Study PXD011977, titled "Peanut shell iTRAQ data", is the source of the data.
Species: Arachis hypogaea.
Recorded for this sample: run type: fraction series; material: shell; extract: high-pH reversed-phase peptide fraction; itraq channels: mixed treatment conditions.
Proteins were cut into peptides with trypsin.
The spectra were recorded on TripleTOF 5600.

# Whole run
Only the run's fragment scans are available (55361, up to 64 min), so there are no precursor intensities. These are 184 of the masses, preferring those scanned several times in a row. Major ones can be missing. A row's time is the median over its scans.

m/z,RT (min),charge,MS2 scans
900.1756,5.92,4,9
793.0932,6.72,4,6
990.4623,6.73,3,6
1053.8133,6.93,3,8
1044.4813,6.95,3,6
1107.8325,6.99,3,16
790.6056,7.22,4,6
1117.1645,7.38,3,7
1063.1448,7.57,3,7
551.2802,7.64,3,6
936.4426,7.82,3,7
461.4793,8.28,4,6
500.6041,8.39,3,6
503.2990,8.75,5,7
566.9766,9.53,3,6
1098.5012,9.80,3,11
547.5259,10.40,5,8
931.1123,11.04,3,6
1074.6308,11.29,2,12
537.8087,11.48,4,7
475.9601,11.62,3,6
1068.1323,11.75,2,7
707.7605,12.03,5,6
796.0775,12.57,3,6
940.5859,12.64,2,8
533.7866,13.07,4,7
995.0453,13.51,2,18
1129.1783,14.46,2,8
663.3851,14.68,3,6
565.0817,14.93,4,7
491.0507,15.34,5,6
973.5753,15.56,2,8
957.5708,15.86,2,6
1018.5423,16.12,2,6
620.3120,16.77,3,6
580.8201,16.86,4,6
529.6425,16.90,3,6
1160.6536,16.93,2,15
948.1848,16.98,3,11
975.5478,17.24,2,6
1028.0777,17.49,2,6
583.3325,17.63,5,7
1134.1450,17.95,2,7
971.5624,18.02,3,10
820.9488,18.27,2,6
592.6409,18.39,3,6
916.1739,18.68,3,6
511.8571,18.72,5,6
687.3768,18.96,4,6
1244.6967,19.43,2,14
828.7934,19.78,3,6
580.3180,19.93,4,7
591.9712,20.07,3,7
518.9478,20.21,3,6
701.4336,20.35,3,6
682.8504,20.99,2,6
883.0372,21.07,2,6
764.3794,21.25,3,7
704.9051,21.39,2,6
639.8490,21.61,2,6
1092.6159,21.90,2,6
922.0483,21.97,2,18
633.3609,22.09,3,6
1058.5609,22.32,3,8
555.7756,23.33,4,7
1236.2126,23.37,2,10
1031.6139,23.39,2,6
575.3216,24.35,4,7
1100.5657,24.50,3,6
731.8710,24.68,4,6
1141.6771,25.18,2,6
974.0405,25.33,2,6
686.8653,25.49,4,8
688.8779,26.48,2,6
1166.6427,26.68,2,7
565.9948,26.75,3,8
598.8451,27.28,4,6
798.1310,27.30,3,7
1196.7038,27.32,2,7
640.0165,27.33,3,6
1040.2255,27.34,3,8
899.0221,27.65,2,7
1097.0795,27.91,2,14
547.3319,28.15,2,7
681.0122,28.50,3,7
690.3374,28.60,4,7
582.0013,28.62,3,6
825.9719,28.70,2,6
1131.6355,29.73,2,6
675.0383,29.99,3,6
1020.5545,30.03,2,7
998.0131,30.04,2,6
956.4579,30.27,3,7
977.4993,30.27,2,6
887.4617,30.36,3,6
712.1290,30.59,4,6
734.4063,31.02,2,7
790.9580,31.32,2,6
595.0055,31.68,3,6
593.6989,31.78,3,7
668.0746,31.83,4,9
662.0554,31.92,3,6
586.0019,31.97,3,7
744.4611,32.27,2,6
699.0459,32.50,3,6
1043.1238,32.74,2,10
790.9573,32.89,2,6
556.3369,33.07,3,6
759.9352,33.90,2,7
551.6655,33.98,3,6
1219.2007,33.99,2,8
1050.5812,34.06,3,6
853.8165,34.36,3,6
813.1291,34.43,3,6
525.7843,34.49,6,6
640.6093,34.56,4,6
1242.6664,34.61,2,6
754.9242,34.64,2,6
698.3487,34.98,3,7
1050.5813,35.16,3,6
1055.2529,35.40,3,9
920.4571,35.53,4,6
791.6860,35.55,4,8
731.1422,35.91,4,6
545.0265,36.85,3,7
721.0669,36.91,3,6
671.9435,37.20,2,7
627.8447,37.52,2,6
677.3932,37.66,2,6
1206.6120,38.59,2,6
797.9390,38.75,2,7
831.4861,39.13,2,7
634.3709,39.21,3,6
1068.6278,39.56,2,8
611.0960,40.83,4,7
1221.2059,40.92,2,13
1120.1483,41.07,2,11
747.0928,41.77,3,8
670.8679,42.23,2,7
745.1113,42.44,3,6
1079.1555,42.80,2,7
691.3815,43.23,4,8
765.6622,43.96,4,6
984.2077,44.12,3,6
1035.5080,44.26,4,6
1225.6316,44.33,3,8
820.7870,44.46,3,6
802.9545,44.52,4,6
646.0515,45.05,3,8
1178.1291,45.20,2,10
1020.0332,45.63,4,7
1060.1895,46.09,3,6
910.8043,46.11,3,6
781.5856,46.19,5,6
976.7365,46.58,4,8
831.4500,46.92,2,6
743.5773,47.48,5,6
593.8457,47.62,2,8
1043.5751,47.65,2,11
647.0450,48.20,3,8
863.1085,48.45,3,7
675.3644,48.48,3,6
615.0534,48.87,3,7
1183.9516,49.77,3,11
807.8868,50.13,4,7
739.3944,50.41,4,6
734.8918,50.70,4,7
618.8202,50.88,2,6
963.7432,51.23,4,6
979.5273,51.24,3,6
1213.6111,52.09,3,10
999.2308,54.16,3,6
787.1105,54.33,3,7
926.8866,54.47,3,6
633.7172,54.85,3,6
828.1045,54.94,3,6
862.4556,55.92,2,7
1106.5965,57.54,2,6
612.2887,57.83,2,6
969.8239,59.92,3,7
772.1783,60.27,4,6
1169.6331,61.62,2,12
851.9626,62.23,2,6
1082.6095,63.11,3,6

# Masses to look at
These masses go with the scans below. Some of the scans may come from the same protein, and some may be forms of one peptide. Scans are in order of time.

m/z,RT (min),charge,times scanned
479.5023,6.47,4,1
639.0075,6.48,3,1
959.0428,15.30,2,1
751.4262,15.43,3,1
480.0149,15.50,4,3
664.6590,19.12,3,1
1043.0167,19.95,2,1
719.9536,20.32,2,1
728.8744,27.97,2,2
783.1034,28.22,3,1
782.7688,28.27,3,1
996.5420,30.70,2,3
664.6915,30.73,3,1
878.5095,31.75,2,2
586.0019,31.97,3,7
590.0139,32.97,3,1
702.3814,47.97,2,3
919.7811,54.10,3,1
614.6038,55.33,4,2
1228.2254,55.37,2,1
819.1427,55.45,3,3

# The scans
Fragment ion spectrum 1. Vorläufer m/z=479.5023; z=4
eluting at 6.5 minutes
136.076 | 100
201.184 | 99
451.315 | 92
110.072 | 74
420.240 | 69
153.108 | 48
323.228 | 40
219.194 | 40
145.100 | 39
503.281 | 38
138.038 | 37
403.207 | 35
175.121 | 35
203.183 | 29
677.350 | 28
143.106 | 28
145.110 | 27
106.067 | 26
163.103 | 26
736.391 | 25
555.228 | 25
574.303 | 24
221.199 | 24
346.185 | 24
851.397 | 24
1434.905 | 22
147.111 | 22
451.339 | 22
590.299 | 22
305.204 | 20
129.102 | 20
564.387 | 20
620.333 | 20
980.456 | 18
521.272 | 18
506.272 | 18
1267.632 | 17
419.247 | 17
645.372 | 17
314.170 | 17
Identified fragments:
| m/z | ion |
|---|---|
| 420.240 | b1+ |
| 451.315 | y1+ |
| 503.281 | b2-H2O+ |
| 590.299 | b3-H2O+ |
| 736.391 | b4+ |
| 851.397 | b5+ |
| 980.456 | b6+ |
First choice: (+304.21)-DTSQDEAGTAAIK(+304.21)
Match confidence: highly likely, 90%
Source protein: HP domain-containing protein (Ahy_A03g015563, A0A445E0T2)

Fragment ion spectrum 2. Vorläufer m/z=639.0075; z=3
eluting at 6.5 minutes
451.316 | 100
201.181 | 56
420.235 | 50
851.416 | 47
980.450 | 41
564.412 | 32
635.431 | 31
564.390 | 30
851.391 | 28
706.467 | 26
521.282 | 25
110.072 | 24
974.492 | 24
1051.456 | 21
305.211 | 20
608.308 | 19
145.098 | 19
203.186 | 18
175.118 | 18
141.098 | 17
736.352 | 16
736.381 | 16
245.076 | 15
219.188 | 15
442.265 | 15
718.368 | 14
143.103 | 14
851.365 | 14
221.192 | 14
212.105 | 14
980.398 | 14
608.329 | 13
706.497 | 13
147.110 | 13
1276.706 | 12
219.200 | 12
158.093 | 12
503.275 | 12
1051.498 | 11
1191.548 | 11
The same neutral mass as scan 1, in a different charge state and at about the same time. Shared peaks include that scan's b1+, b4+, b5+, b6+ and y1+.
Identified fragments:
| m/z | ion |
|---|---|
| 245.076 | DE internal |
| 305.211 | cleaved tag |
| 420.235 | b1+ |
| 451.316 | y1+ |
| 503.275 | b2-H2O+ |
| 521.282 | b2+ |
| 564.412 | y2+ |
| 608.329 | b3+ |
| 635.431 | y3+ |
| 706.467 | y4+ |
| 718.368 | b4-H2O+ |
| 736.381 | b4+ |
| 851.416 | b5+ |
| 980.450 | b6+ |
| 1051.498 | b7+ |
| 1191.548 | b9-H2O+ |
First choice: (+304.21)-DTSQDEAGTAAIK(+304.21)
Match confidence: almost certain, 99%
Source protein: HP domain-containing protein (Ahy_A03g015563, A0A445E0T2)

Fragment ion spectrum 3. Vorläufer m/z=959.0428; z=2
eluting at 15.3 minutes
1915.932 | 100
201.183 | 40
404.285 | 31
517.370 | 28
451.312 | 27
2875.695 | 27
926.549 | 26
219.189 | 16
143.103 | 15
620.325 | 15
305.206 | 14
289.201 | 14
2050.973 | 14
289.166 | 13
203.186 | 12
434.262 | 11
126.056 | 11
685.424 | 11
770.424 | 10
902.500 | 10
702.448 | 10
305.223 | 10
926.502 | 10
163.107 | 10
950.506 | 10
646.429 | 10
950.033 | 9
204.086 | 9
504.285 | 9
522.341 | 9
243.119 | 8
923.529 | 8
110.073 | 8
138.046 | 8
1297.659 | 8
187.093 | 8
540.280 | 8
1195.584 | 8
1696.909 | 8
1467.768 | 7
Identified fragments:
| m/z | ion |
|---|---|
| 110.073 | imm H |
| 404.285 | b1+ |
| 517.370 | b2+ |
| 685.424 | y3+ |
| 702.448 | b4+ |
| 923.529 | y5+ |
| 950.033 | prec-H2O++ |
First choice: (+304.21)-VIQGYETHSFK(+304.21)
Match confidence: almost certain, 99%
Source protein: HP domain-containing protein (Ahy_A03g015563, A0A445E0T2)

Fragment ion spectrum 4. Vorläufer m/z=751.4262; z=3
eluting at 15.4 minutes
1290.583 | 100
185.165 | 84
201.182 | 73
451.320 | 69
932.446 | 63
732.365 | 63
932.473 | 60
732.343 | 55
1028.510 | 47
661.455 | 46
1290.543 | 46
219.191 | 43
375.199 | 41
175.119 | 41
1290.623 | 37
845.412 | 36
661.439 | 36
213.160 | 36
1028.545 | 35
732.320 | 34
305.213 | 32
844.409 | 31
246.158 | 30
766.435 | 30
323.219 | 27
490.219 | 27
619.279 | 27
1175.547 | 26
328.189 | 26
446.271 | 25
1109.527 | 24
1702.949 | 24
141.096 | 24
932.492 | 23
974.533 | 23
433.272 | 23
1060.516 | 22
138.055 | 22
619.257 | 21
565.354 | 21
Identified fragments:
| m/z | ion |
|---|---|
| 305.213 | cleaved tag |
| 451.320 | y1+ |
| 661.455 | y3+ |
| 844.409 | b5+ |
| 1028.510 | b7+ |
First choice: (+304.21)-HGQC(+57.02)GIAIEASYPIK(+304.21)
Match confidence: highly likely, 90%
Source protein: Vignain (Ahy_A01g002536, A0A445EQV5)

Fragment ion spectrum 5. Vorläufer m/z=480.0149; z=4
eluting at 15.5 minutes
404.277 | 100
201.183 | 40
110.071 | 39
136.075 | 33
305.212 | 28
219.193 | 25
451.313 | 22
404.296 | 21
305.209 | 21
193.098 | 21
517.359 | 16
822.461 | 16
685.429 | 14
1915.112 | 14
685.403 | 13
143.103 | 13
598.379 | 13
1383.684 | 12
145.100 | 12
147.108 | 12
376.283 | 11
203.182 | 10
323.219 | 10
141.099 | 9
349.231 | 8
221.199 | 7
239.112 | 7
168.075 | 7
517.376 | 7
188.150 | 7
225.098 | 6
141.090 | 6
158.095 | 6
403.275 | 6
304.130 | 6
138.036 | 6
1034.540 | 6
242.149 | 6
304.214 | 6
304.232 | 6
Identified fragments:
| m/z | ion |
|---|---|
| 110.071 | imm H |
| 136.075 | imm Y |
| 239.112 | TH internal |
| 242.149 | IQ internal |
| 305.209 | cleaved tag |
| 376.283 | a1+ |
| 404.277 | b1+ |
| 451.313 | y1+ |
| 517.359 | b2+ |
| 598.379 | y2+ |
| 822.461 | y4+ |
| 1034.540 | y6-H2O+ |
First choice: (+304.21)-VIQGYETHSFK(+304.21)
Match confidence: almost certain, 99%
Source protein: HP domain-containing protein (Ahy_A03g015563, A0A445E0T2)

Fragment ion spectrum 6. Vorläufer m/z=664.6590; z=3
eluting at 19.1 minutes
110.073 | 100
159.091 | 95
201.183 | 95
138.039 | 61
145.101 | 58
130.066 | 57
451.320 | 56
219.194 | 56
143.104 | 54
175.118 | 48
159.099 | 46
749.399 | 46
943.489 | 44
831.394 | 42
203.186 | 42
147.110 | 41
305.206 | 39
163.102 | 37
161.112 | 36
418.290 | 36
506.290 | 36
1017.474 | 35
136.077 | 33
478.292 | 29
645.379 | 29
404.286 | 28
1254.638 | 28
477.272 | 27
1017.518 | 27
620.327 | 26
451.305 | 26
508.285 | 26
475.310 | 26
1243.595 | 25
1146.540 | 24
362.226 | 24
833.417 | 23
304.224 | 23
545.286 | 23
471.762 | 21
Identified fragments:
| m/z | ion |
|---|---|
| 110.073 | imm H |
| 136.077 | imm Y |
| 159.091 | imm W |
| 175.118 | y1+ |
| 478.292 | a2+ |
| 506.290 | b2+ |
| 508.285 | y4+ |
| 749.399 | b4+ |
| 831.394 | y7+ |
| 1017.474 | y8+ |
| 1146.540 | y9+ |
| 1243.595 | y10+ |
First choice: (+304.21)-NSWGPEWGEHGYIR
Match confidence: almost certain, 99%
Source protein: Vignain (Ahy_A01g002536, A0A445EQV5)

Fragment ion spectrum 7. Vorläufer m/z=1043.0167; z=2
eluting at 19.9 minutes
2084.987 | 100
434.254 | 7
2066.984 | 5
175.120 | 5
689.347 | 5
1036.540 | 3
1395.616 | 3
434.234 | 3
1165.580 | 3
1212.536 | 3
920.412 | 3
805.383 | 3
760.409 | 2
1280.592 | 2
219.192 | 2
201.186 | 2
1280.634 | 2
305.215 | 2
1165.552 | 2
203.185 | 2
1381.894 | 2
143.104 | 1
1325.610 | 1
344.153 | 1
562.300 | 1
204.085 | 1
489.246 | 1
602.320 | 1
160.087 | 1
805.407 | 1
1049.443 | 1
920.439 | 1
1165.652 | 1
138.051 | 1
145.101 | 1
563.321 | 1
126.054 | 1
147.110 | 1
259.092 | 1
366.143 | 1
Identified fragments:
| m/z | ion |
|---|---|
| 175.120 | y1+ |
| 344.153 | y3-NH3+ |
| 434.254 | b1+ |
| 489.246 | y4+ |
| 602.320 | y5+ |
| 689.347 | y6+ |
| 760.409 | y7+ |
| 805.407 | b4+ |
| 920.439 | b5+ |
| 1036.540 | y9+ |
| 1165.580 | y10+ |
| 1212.536 | b7+ |
| 1280.592 | y11+ |
| 1325.610 | b8+ |
| 1395.616 | y12+ |
| 2084.987 | prec+ |
First choice: (+304.21)-EQQDDEYLASLQADR
Match confidence: almost certain, 99%
Source protein: UBX domain-containing protein (Ahy_Scaffold1g106645, A0A444WR07)

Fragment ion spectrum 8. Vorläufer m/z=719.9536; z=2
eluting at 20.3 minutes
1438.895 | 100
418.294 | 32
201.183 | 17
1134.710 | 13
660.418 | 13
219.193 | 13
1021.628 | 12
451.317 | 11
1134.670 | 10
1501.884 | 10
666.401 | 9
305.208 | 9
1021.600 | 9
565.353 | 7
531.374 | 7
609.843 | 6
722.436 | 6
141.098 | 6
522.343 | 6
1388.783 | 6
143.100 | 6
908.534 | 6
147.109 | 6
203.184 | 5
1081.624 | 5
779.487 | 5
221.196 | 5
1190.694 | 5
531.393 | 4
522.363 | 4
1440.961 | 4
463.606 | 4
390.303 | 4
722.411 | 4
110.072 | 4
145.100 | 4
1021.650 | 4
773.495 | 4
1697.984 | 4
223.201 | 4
Identified fragments:
| m/z | ion |
|---|---|
| 305.208 | cleaved tag |
| 390.303 | a1+ |
| 418.294 | b1+ |
| 451.317 | y1+ |
| 531.374 | b2+ |
| 565.353 | y3+ |
| 660.418 | b3+ |
| 666.401 | y4+ |
| 773.495 | b4+ |
| 779.487 | y5+ |
| 908.534 | y6+ |
| 1021.628 | y7+ |
| 1438.895 | prec+ |
First choice: (+304.21)-IIEITGGK(+304.21)
Match confidence: more likely than not, 80%
Runners-up: (+304.21)-LLEITGGK(+304.21) (less likely, 20%)
Mass alone cannot separate the I and L versions.
Source protein: Enoyl reductase (ER) domain-containing protein (Ahy_A03g012282, A0A445DSZ0)

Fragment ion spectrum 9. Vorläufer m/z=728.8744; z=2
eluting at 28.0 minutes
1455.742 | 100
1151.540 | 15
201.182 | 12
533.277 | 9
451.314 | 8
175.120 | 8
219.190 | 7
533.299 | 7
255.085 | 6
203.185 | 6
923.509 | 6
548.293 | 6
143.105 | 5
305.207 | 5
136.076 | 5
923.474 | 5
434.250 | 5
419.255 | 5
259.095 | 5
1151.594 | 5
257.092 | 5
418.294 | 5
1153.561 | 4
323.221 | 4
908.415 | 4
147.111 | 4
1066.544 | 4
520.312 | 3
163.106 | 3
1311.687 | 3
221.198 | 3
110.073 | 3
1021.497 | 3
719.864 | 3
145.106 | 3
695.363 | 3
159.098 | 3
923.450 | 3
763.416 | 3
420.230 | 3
Identified fragments:
| m/z | ion |
|---|---|
| 175.120 | y1+ |
| 419.255 | b1+ |
| 520.312 | a2+ |
| 533.277 | y4+ |
| 548.293 | b2+ |
| 695.363 | b3+ |
| 719.864 | prec-NH3++ |
| 923.474 | b5+ |
| 1455.742 | prec+ |
First choice: (+304.21)-NEFIDIMNR via the M+1 peak
Match confidence: more likely than not, 65%
Source protein: Protein FAM91A1 (Ahy_A04g021560, A0A445DKT4), if the peptide is right

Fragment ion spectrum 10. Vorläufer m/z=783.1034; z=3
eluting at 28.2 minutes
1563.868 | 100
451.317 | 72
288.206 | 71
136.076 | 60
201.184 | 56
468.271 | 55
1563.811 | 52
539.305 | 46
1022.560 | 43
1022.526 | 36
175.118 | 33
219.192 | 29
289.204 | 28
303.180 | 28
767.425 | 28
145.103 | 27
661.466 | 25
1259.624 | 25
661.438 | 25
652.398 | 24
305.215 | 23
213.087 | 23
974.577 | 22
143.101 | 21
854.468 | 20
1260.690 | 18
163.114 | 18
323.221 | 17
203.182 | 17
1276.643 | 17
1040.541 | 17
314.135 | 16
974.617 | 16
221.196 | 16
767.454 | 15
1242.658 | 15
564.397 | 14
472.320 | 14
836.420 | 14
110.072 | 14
Identified fragments:
| m/z | ion |
|---|---|
| 136.076 | imm Y |
| 213.087 | PD internal |
| 314.135 | PDT internal |
| 451.317 | y1+ |
| 468.271 | b1+ |
| 539.305 | b2+ |
| 564.397 | y2+ |
| 652.398 | b3+ |
| 661.466 | y3+ |
| 767.425 | b4+ |
| 854.468 | b5+ |
| 974.577 | y6+ |
| 1022.560 | b7-H2O+ |
| 1040.541 | b7+ |
| 1563.868 | y12-NH3+ |
First choice: (+304.21)-YAIN(+0.98)SVSYVAPDTPLK(+304.21)
Match confidence: almost certain, 99%
Source protein: L-ascorbate oxidase (Ahy_A08g037718, A0A445BRK8)

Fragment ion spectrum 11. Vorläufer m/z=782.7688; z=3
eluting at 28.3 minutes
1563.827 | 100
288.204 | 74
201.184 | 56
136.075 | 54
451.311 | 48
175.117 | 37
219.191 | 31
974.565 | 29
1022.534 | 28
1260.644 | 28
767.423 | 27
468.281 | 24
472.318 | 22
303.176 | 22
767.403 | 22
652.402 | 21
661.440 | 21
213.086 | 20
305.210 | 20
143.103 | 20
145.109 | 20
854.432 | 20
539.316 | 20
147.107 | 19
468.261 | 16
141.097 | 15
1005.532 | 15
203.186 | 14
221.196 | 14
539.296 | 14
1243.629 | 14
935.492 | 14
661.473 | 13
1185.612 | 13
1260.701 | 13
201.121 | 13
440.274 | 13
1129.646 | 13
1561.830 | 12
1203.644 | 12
Identified fragments:
| m/z | ion |
|---|---|
| 136.075 | imm Y |
| 440.274 | a1+ |
| 451.311 | y1+ |
| 468.281 | b1+ |
| 539.316 | b2+ |
| 652.402 | b3+ |
| 974.565 | y6+ |
| 1022.534 | b7-NH3+ |
| 1185.612 | b8-NH3+ |
| 1563.827 | y12-NH3+ |
First choice: (+304.21)-YAINSVSYVAPDTPLK(+304.21)
Match confidence: about even, 45%
Source protein: L-ascorbate oxidase (Ahy_A08g037718, A0A445BRK8), if the peptide is right

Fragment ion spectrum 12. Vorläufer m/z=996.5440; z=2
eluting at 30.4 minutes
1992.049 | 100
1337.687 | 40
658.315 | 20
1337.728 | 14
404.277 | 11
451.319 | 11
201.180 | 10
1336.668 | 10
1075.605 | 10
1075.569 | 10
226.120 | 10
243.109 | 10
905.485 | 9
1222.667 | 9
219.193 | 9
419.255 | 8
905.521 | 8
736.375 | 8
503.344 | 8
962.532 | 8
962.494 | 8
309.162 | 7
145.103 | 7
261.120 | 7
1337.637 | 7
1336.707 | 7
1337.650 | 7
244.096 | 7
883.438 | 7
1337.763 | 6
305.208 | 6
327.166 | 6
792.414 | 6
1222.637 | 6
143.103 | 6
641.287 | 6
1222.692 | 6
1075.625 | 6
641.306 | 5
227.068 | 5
Identified fragments:
| m/z | ion |
|---|---|
| 404.277 | b1+ |
| 451.319 | y1+ |
| 503.344 | b2+ |
| 736.375 | y11-H2O++ |
| 1075.569 | b8-H2O+ |
First choice: (+304.21)-VVFDGEAASMVMK(+304.21)
Match confidence: more likely than not, 65%
Source protein: Aldehyde dehydrogenase domain-containing protein (Ahy_Scaffold5g107800, A0A444WQ74), if the peptide is right

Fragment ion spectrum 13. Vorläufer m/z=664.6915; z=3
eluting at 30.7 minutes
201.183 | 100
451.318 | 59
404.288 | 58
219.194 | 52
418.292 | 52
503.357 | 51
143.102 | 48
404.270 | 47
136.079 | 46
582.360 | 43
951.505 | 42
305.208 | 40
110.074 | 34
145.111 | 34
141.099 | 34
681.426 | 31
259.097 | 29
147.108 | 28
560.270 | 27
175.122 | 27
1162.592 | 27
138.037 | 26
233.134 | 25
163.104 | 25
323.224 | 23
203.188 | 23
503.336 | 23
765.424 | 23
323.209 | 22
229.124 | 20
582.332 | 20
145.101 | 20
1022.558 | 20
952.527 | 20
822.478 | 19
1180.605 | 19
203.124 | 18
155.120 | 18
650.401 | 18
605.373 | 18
Identified fragments:
| m/z | ion |
|---|---|
| 404.288 | b1+ |
| 451.318 | y1+ |
| 503.357 | b2+ |
| 582.360 | y2+ |
| 681.426 | y3+ |
| 822.478 | b5+ |
| 951.505 | b6+ |
| 952.527 | y6-H2O+ |
| 1022.558 | b7+ |
| 1162.592 | b9-H2O+ |
| 1180.605 | b9+ |
First choice: (+304.21)-VVFDGEAASMVMK(+304.21)
Match confidence: almost certain, 99%
Source protein: Aldehyde dehydrogenase domain-containing protein (Ahy_Scaffold5g107800, A0A444WQ74)

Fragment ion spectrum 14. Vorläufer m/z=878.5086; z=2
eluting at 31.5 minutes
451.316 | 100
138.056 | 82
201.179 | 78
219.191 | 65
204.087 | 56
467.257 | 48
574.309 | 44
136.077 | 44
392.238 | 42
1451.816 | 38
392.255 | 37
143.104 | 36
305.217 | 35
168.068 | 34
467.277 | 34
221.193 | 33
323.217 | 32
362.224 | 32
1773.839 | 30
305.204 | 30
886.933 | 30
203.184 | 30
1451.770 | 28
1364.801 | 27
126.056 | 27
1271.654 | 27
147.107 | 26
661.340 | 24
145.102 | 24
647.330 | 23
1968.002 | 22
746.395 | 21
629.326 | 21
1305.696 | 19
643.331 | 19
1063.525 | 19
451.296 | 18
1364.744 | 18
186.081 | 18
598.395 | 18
Identified fragments:
| m/z | ion |
|---|---|
| 392.238 | b1+ |
| 451.316 | y1+ |
| 746.395 | b4+ |
| 1305.696 | b9+ |
First choice: (+304.21)-SPQEVFEALK(+304.21)
Match confidence: more likely than not, 70%
Runners-up: (+304.21)-SPQELFDALK(+304.21) (less likely, 20%)
More than one sequence is compatible with the scan.
Source protein: phosphoenolpyruvate carboxylase (Ahy_B03g066319, A0A445A3P9), if the peptide is right

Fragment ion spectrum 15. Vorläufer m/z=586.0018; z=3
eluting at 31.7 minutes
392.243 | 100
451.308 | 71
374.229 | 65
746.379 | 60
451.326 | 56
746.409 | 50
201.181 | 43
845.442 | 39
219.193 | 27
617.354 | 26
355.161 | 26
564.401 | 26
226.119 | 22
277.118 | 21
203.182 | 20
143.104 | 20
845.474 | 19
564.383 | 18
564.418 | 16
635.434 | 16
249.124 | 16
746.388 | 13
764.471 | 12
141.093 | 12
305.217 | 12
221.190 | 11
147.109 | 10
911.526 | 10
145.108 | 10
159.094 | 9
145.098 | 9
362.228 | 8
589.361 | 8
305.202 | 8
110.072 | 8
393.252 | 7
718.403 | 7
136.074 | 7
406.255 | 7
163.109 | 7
Identified fragments:
| m/z | ion |
|---|---|
| 226.119 | PQ internal |
| 249.124 | FE-CO internal |
| 277.118 | FE internal |
| 355.161 | PQE internal |
| 374.229 | y4-NH3++ |
| 392.243 | b1+ |
| 451.326 | y1+ |
| 564.401 | y2+ |
| 589.361 | a3+ |
| 617.354 | b3+ |
| 635.434 | y3+ |
| 718.403 | a4+ |
| 746.409 | b4+ |
| 764.471 | y4+ |
| 845.474 | b5+ |
First choice: (+304.21)-SPQEVFEALK(+304.21)
Match confidence: almost certain, 99%
Source protein: phosphoenolpyruvate carboxylase (Ahy_B03g066319, A0A445A3P9)

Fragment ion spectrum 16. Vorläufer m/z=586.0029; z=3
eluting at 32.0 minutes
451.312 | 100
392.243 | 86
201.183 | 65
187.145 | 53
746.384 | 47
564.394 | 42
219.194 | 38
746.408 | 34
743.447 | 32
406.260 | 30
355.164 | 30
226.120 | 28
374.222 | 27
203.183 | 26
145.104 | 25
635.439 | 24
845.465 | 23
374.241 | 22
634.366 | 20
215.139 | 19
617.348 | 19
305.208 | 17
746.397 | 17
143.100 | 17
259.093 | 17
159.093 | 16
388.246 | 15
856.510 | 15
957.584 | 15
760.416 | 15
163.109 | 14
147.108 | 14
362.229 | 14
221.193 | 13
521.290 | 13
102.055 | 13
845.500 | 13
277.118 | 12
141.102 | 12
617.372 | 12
Same precursor as scan 15 and at about the same time. The peaks in common include scan 15's b1+, b3+, b4+, b5+, y2+ and y3+.
Identified fragments:
| m/z | ion |
|---|---|
| 102.055 | imm E |
| 392.243 | b1+ |
| 451.312 | y1+ |
| 564.394 | y2+ |
| 617.348 | b3+ |
| 634.366 | y8++ |
| 635.439 | y3+ |
| 746.397 | b4+ |
| 845.465 | b5+ |
First choice: (+304.21)-SPQEVFEALK(+304.21)
Match confidence: almost certain, 99%
Source protein: phosphoenolpyruvate carboxylase (Ahy_B03g066319, A0A445A3P9)

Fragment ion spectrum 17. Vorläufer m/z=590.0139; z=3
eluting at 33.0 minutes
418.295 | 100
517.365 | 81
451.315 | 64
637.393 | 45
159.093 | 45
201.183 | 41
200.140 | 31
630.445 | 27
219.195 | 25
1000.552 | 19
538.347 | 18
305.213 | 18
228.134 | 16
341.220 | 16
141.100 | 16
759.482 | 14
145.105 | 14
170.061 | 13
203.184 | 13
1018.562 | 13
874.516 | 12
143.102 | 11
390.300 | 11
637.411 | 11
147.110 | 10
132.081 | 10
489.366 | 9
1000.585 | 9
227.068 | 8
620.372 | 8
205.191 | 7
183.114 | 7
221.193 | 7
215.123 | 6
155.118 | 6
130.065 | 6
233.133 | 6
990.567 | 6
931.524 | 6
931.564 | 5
Identified fragments:
| m/z | ion |
|---|---|
| 159.093 | imm W |
| 305.213 | cleaved tag |
| 390.300 | a1+ |
| 418.295 | b1+ |
| 451.315 | y1+ |
| 489.366 | a2+ |
| 517.365 | b2+ |
| 620.372 | y2-NH3+ |
| 630.445 | b3+ |
| 637.393 | y2+ |
| 759.482 | b4+ |
| 874.516 | b5+ |
| 931.524 | b6+ |
| 990.567 | a7+ |
| 1000.552 | b7-H2O+ |
| 1018.562 | b7+ |
First choice: (+304.21)-LVLEDGSIWK(+304.21)
Match confidence: almost certain, 99%
Source protein: carbamoyl-phosphate synthase (glutamine-hydrolyzing) (Ahy_B10g102265, A0A444X1R7)

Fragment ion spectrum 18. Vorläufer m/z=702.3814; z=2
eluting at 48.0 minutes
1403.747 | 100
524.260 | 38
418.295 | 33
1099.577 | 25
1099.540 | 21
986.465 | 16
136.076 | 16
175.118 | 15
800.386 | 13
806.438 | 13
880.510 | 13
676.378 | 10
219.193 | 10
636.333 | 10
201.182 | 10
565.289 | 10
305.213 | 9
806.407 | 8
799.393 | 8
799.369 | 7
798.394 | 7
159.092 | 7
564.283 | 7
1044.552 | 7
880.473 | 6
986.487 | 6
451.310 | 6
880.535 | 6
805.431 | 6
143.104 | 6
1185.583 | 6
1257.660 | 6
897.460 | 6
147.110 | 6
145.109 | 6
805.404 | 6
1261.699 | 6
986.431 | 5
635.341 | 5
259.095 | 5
Identified fragments: nothing assigned
First choice: no confident match

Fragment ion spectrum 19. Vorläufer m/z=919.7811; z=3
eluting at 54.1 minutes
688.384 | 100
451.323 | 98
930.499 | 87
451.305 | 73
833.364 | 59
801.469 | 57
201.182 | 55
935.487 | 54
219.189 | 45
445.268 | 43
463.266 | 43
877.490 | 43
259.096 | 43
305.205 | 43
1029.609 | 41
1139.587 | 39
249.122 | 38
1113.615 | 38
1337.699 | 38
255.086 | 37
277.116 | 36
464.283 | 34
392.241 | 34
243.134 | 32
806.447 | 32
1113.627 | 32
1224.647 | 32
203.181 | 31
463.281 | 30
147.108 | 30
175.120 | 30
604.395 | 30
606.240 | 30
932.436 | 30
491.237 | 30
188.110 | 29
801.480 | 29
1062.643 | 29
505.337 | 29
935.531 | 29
Identified fragments:
| m/z | ion |
|---|---|
| 175.120 | y1+ |
| 392.241 | b1+ |
| 505.337 | b2+ |
| 604.395 | b3+ |
| 606.240 | y5+ |
| 806.447 | b5+ |
| 833.364 | y7+ |
| 932.436 | y8+ |
| 935.487 | b6+ |
| 1139.587 | b8+ |
First choice: (+304.21)-SIVSDEFGQALENMVINNDSN(+0.98)R
Match confidence: about even, 45%
Runners-up: (+304.21)-SIVSDEFGQALENMVINN(+0.98)DSNR (less likely, 35%)
Too few site-determining ions to place the modification firmly.
Source protein: Protein FAM91A1 (Ahy_A04g021560, A0A445DKT4)

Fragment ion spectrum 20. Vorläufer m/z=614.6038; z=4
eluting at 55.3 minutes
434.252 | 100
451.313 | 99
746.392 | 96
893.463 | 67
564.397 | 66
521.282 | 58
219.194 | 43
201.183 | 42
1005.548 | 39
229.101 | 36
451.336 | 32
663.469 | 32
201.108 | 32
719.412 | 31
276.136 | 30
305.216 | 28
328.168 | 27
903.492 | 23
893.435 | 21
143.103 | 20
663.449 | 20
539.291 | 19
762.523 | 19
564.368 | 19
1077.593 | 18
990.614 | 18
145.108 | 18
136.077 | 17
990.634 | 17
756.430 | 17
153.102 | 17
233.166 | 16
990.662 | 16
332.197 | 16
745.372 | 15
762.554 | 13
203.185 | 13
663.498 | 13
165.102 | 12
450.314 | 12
Identified fragments:
| m/z | ion |
|---|---|
| 328.168 | PMV internal |
| 434.252 | b1+ |
| 451.313 | y1+ |
| 521.282 | b2+ |
| 564.397 | y2+ |
| 663.469 | y3+ |
| 746.392 | b4+ |
| 762.523 | y4+ |
| 893.463 | b5+ |
| 990.634 | y6+ |
| 1077.593 | b7+ |
First choice: (+304.21)-ESPQFIALFQPMVVLK(+304.21)
Match confidence: almost certain, 99%
Source protein: HP domain-containing protein (Ahy_A03g015563, A0A445E0T2)

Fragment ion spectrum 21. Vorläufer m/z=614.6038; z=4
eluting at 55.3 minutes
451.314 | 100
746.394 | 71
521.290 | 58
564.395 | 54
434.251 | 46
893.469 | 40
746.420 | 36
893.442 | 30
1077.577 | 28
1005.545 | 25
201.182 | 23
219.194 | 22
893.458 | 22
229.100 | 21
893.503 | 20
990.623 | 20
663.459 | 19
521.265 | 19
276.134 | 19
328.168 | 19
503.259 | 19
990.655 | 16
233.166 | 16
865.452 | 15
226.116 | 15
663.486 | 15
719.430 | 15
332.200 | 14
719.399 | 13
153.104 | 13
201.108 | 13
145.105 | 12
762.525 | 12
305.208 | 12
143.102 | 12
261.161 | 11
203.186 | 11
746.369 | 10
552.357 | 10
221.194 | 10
The same precursor as scan 20 and at about the same time. Recurring here: that scan's b4+, b5+, b7+, y1+, y2+, y3+, y4+ and y6+.
Identified fragments:
| m/z | ion |
|---|---|
| 226.116 | PQ internal |
| 229.100 | PM internal |
| 305.208 | cleaved tag |
| 328.168 | PMV internal |
| 434.251 | b1+ |
| 451.314 | y1+ |
| 521.290 | b2+ |
| 564.395 | y2+ |
| 663.459 | y3+ |
| 746.394 | b4+ |
| 762.525 | y4+ |
| 893.469 | b5+ |
| 990.623 | y6+ |
| 1077.577 | b7+ |
First choice: (+304.21)-ESPQFIALFQPMVVLK(+304.21)
Match confidence: almost certain, 99%
Source protein: HP domain-containing protein (Ahy_A03g015563, A0A445E0T2)

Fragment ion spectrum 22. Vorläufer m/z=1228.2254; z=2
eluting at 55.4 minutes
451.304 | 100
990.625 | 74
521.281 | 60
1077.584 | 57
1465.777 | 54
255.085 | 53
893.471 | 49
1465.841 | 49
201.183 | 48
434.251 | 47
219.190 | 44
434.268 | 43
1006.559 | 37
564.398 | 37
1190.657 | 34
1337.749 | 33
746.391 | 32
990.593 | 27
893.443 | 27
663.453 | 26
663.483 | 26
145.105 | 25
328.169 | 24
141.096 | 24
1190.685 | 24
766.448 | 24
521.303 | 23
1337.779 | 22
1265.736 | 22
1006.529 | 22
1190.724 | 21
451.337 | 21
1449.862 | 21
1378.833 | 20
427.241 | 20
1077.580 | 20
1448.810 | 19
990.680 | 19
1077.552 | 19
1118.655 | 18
The same neutral mass as scan 20, at another charge and at about the same time. Recurring here: that scan's b1+, b2+, b4+, b5+, b7+, y2+, y3+ and y6+.
Identified fragments:
| m/z | ion |
|---|---|
| 328.169 | PMV internal |
| 434.251 | b1+ |
| 521.281 | b2+ |
| 564.398 | y2+ |
| 663.483 | y3+ |
| 746.391 | b4+ |
| 893.471 | b5+ |
| 990.625 | y6+ |
| 1006.559 | b6+ |
| 1077.584 | b7+ |
| 1190.685 | b8+ |
| 1265.736 | y8+ |
| 1337.749 | b9+ |
| 1378.833 | y9+ |
| 1449.862 | y10+ |
| 1465.777 | b10+ |
First choice: (+304.21)-ESPQFIALFQPMVVLK(+304.21)
Match confidence: almost certain, 99%
Source protein: HP domain-containing protein (Ahy_A03g015563, A0A445E0T2)

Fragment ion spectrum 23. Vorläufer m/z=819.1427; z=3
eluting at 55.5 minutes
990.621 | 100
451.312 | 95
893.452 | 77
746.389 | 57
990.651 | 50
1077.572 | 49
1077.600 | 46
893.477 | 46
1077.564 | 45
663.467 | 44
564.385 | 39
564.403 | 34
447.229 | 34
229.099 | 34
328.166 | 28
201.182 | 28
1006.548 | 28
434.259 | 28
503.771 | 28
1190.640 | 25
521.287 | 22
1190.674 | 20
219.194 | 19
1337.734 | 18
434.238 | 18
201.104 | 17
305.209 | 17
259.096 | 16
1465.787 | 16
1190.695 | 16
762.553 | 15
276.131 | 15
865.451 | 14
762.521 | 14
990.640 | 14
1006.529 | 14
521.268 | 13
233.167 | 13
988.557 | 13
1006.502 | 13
Same neutral mass as scan 20, in a different charge state and at about the same time. Recurring here: that scan's b2+, b4+, b5+, b7+, y1+, y2+, y3+ and y6+.
Identified fragments:
| m/z | ion |
|---|---|
| 201.104 | PM-CO internal |
| 229.099 | PM internal |
| 434.259 | b1+ |
| 451.312 | y1+ |
| 521.287 | b2+ |
| 564.403 | y2+ |
| 663.467 | y3+ |
| 746.389 | b4+ |
| 762.553 | y4+ |
| 893.477 | b5+ |
| 988.557 | b6-H2O+ |
| 990.640 | y6+ |
| 1006.548 | b6+ |
| 1077.600 | b7+ |
| 1190.674 | b8+ |
| 1337.734 | b9+ |
| 1465.787 | b10+ |
First choice: (+304.21)-ESPQFIALFQPMVVLK(+304.21)
Match confidence: almost certain, 99%
Source protein: HP domain-containing protein (Ahy_A03g015563, A0A445E0T2)

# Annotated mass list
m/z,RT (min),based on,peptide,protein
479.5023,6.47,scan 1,(+304.21)-DTSQDEAGTAAIK(+304.21),HP domain-containing protein (A0A445E0T2)
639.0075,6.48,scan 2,(+304.21)-DTSQDEAGTAAIK(+304.21),HP domain-containing protein (A0A445E0T2)
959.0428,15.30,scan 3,(+304.21)-VIQGYETHSFK(+304.21),HP domain-containing protein (A0A445E0T2)
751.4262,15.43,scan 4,(+304.21)-HGQC(+57.02)GIAIEASYPIK(+304.21),Vignain (A0A445EQV5)
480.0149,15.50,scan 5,(+304.21)-VIQGYETHSFK(+304.21),HP domain-containing protein (A0A445E0T2)
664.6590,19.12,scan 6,(+304.21)-NSWGPEWGEHGYIR,Vignain (A0A445EQV5)
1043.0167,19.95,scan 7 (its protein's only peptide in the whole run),(+304.21)-EQQDDEYLASLQADR,UBX domain-containing protein (A0A444WR07) (rests on one peptide)
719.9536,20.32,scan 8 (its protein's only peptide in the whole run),(+304.21)-IIEITGGK(+304.21) (I or L uncertain),Enoyl reductase (ER) domain-containing protein (A0A445DSZ0) (rests on one peptide)
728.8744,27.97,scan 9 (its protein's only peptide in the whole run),(+304.21)-NEFIDIMNR via the M+1 peak (uncertain),"Protein FAM91A1 (A0A445DKT4), if the peptide is right (rests on one peptide)"
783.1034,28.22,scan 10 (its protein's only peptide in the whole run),(+304.21)-YAIN(+0.98)SVSYVAPDTPLK(+304.21),L-ascorbate oxidase (A0A445BRK8) (rests on one peptide)
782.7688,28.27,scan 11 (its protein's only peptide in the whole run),(+304.21)-YAINSVSYVAPDTPLK(+304.21) (only a guess),"L-ascorbate oxidase (A0A445BRK8), if the peptide is right (rests on one peptide)"
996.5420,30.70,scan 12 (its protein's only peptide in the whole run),(+304.21)-VVFDGEAASMVMK(+304.21) (uncertain),"Aldehyde dehydrogenase domain-containing protein (A0A444WQ74), if the peptide is right (rests on one peptide)"
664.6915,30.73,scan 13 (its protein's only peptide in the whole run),(+304.21)-VVFDGEAASMVMK(+304.21),Aldehyde dehydrogenase domain-containing protein (A0A444WQ74) (rests on one peptide)
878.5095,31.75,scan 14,(+304.21)-SPQEVFEALK(+304.21) (uncertain),"phosphoenolpyruvate carboxylase (A0A445A3P9), if the peptide is right"
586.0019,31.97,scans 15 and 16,(+304.21)-SPQEVFEALK(+304.21),phosphoenolpyruvate carboxylase (A0A445A3P9)
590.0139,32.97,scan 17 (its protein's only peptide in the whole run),(+304.21)-LVLEDGSIWK(+304.21),carbamoyl-phosphate synthase (glutamine-hydrolyzing) (A0A444X1R7) (rests on one peptide)
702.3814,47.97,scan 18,no label,-
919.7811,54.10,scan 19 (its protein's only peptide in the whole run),(+304.21)-SIVSDEFGQALENMVINNDSN(+0.98)R (site uncertain),Protein FAM91A1 (A0A445DKT4) (rests on one peptide)
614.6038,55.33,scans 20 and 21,(+304.21)-ESPQFIALFQPMVVLK(+304.21),HP domain-containing protein (A0A445E0T2)
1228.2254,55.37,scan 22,(+304.21)-ESPQFIALFQPMVVLK(+304.21),HP domain-containing protein (A0A445E0T2)
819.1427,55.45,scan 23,(+304.21)-ESPQFIALFQPMVVLK(+304.21),HP domain-containing protein (A0A445E0T2)

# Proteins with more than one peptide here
- Scans 1, 2, 3, 5, 20, 21, 22 and 23: 3 peptides of HP domain-containing protein (Ahy_A03g015563, A0A445E0T2). These scans cover residues 72-84, 328-338 and 480-495 of its 970 residues.
- Scans 4 and 6: 2 peptides of Vignain (Ahy_A01g002536, A0A445EQV5). These scans cover residues 307-320 and 329-343 of its 358 residues.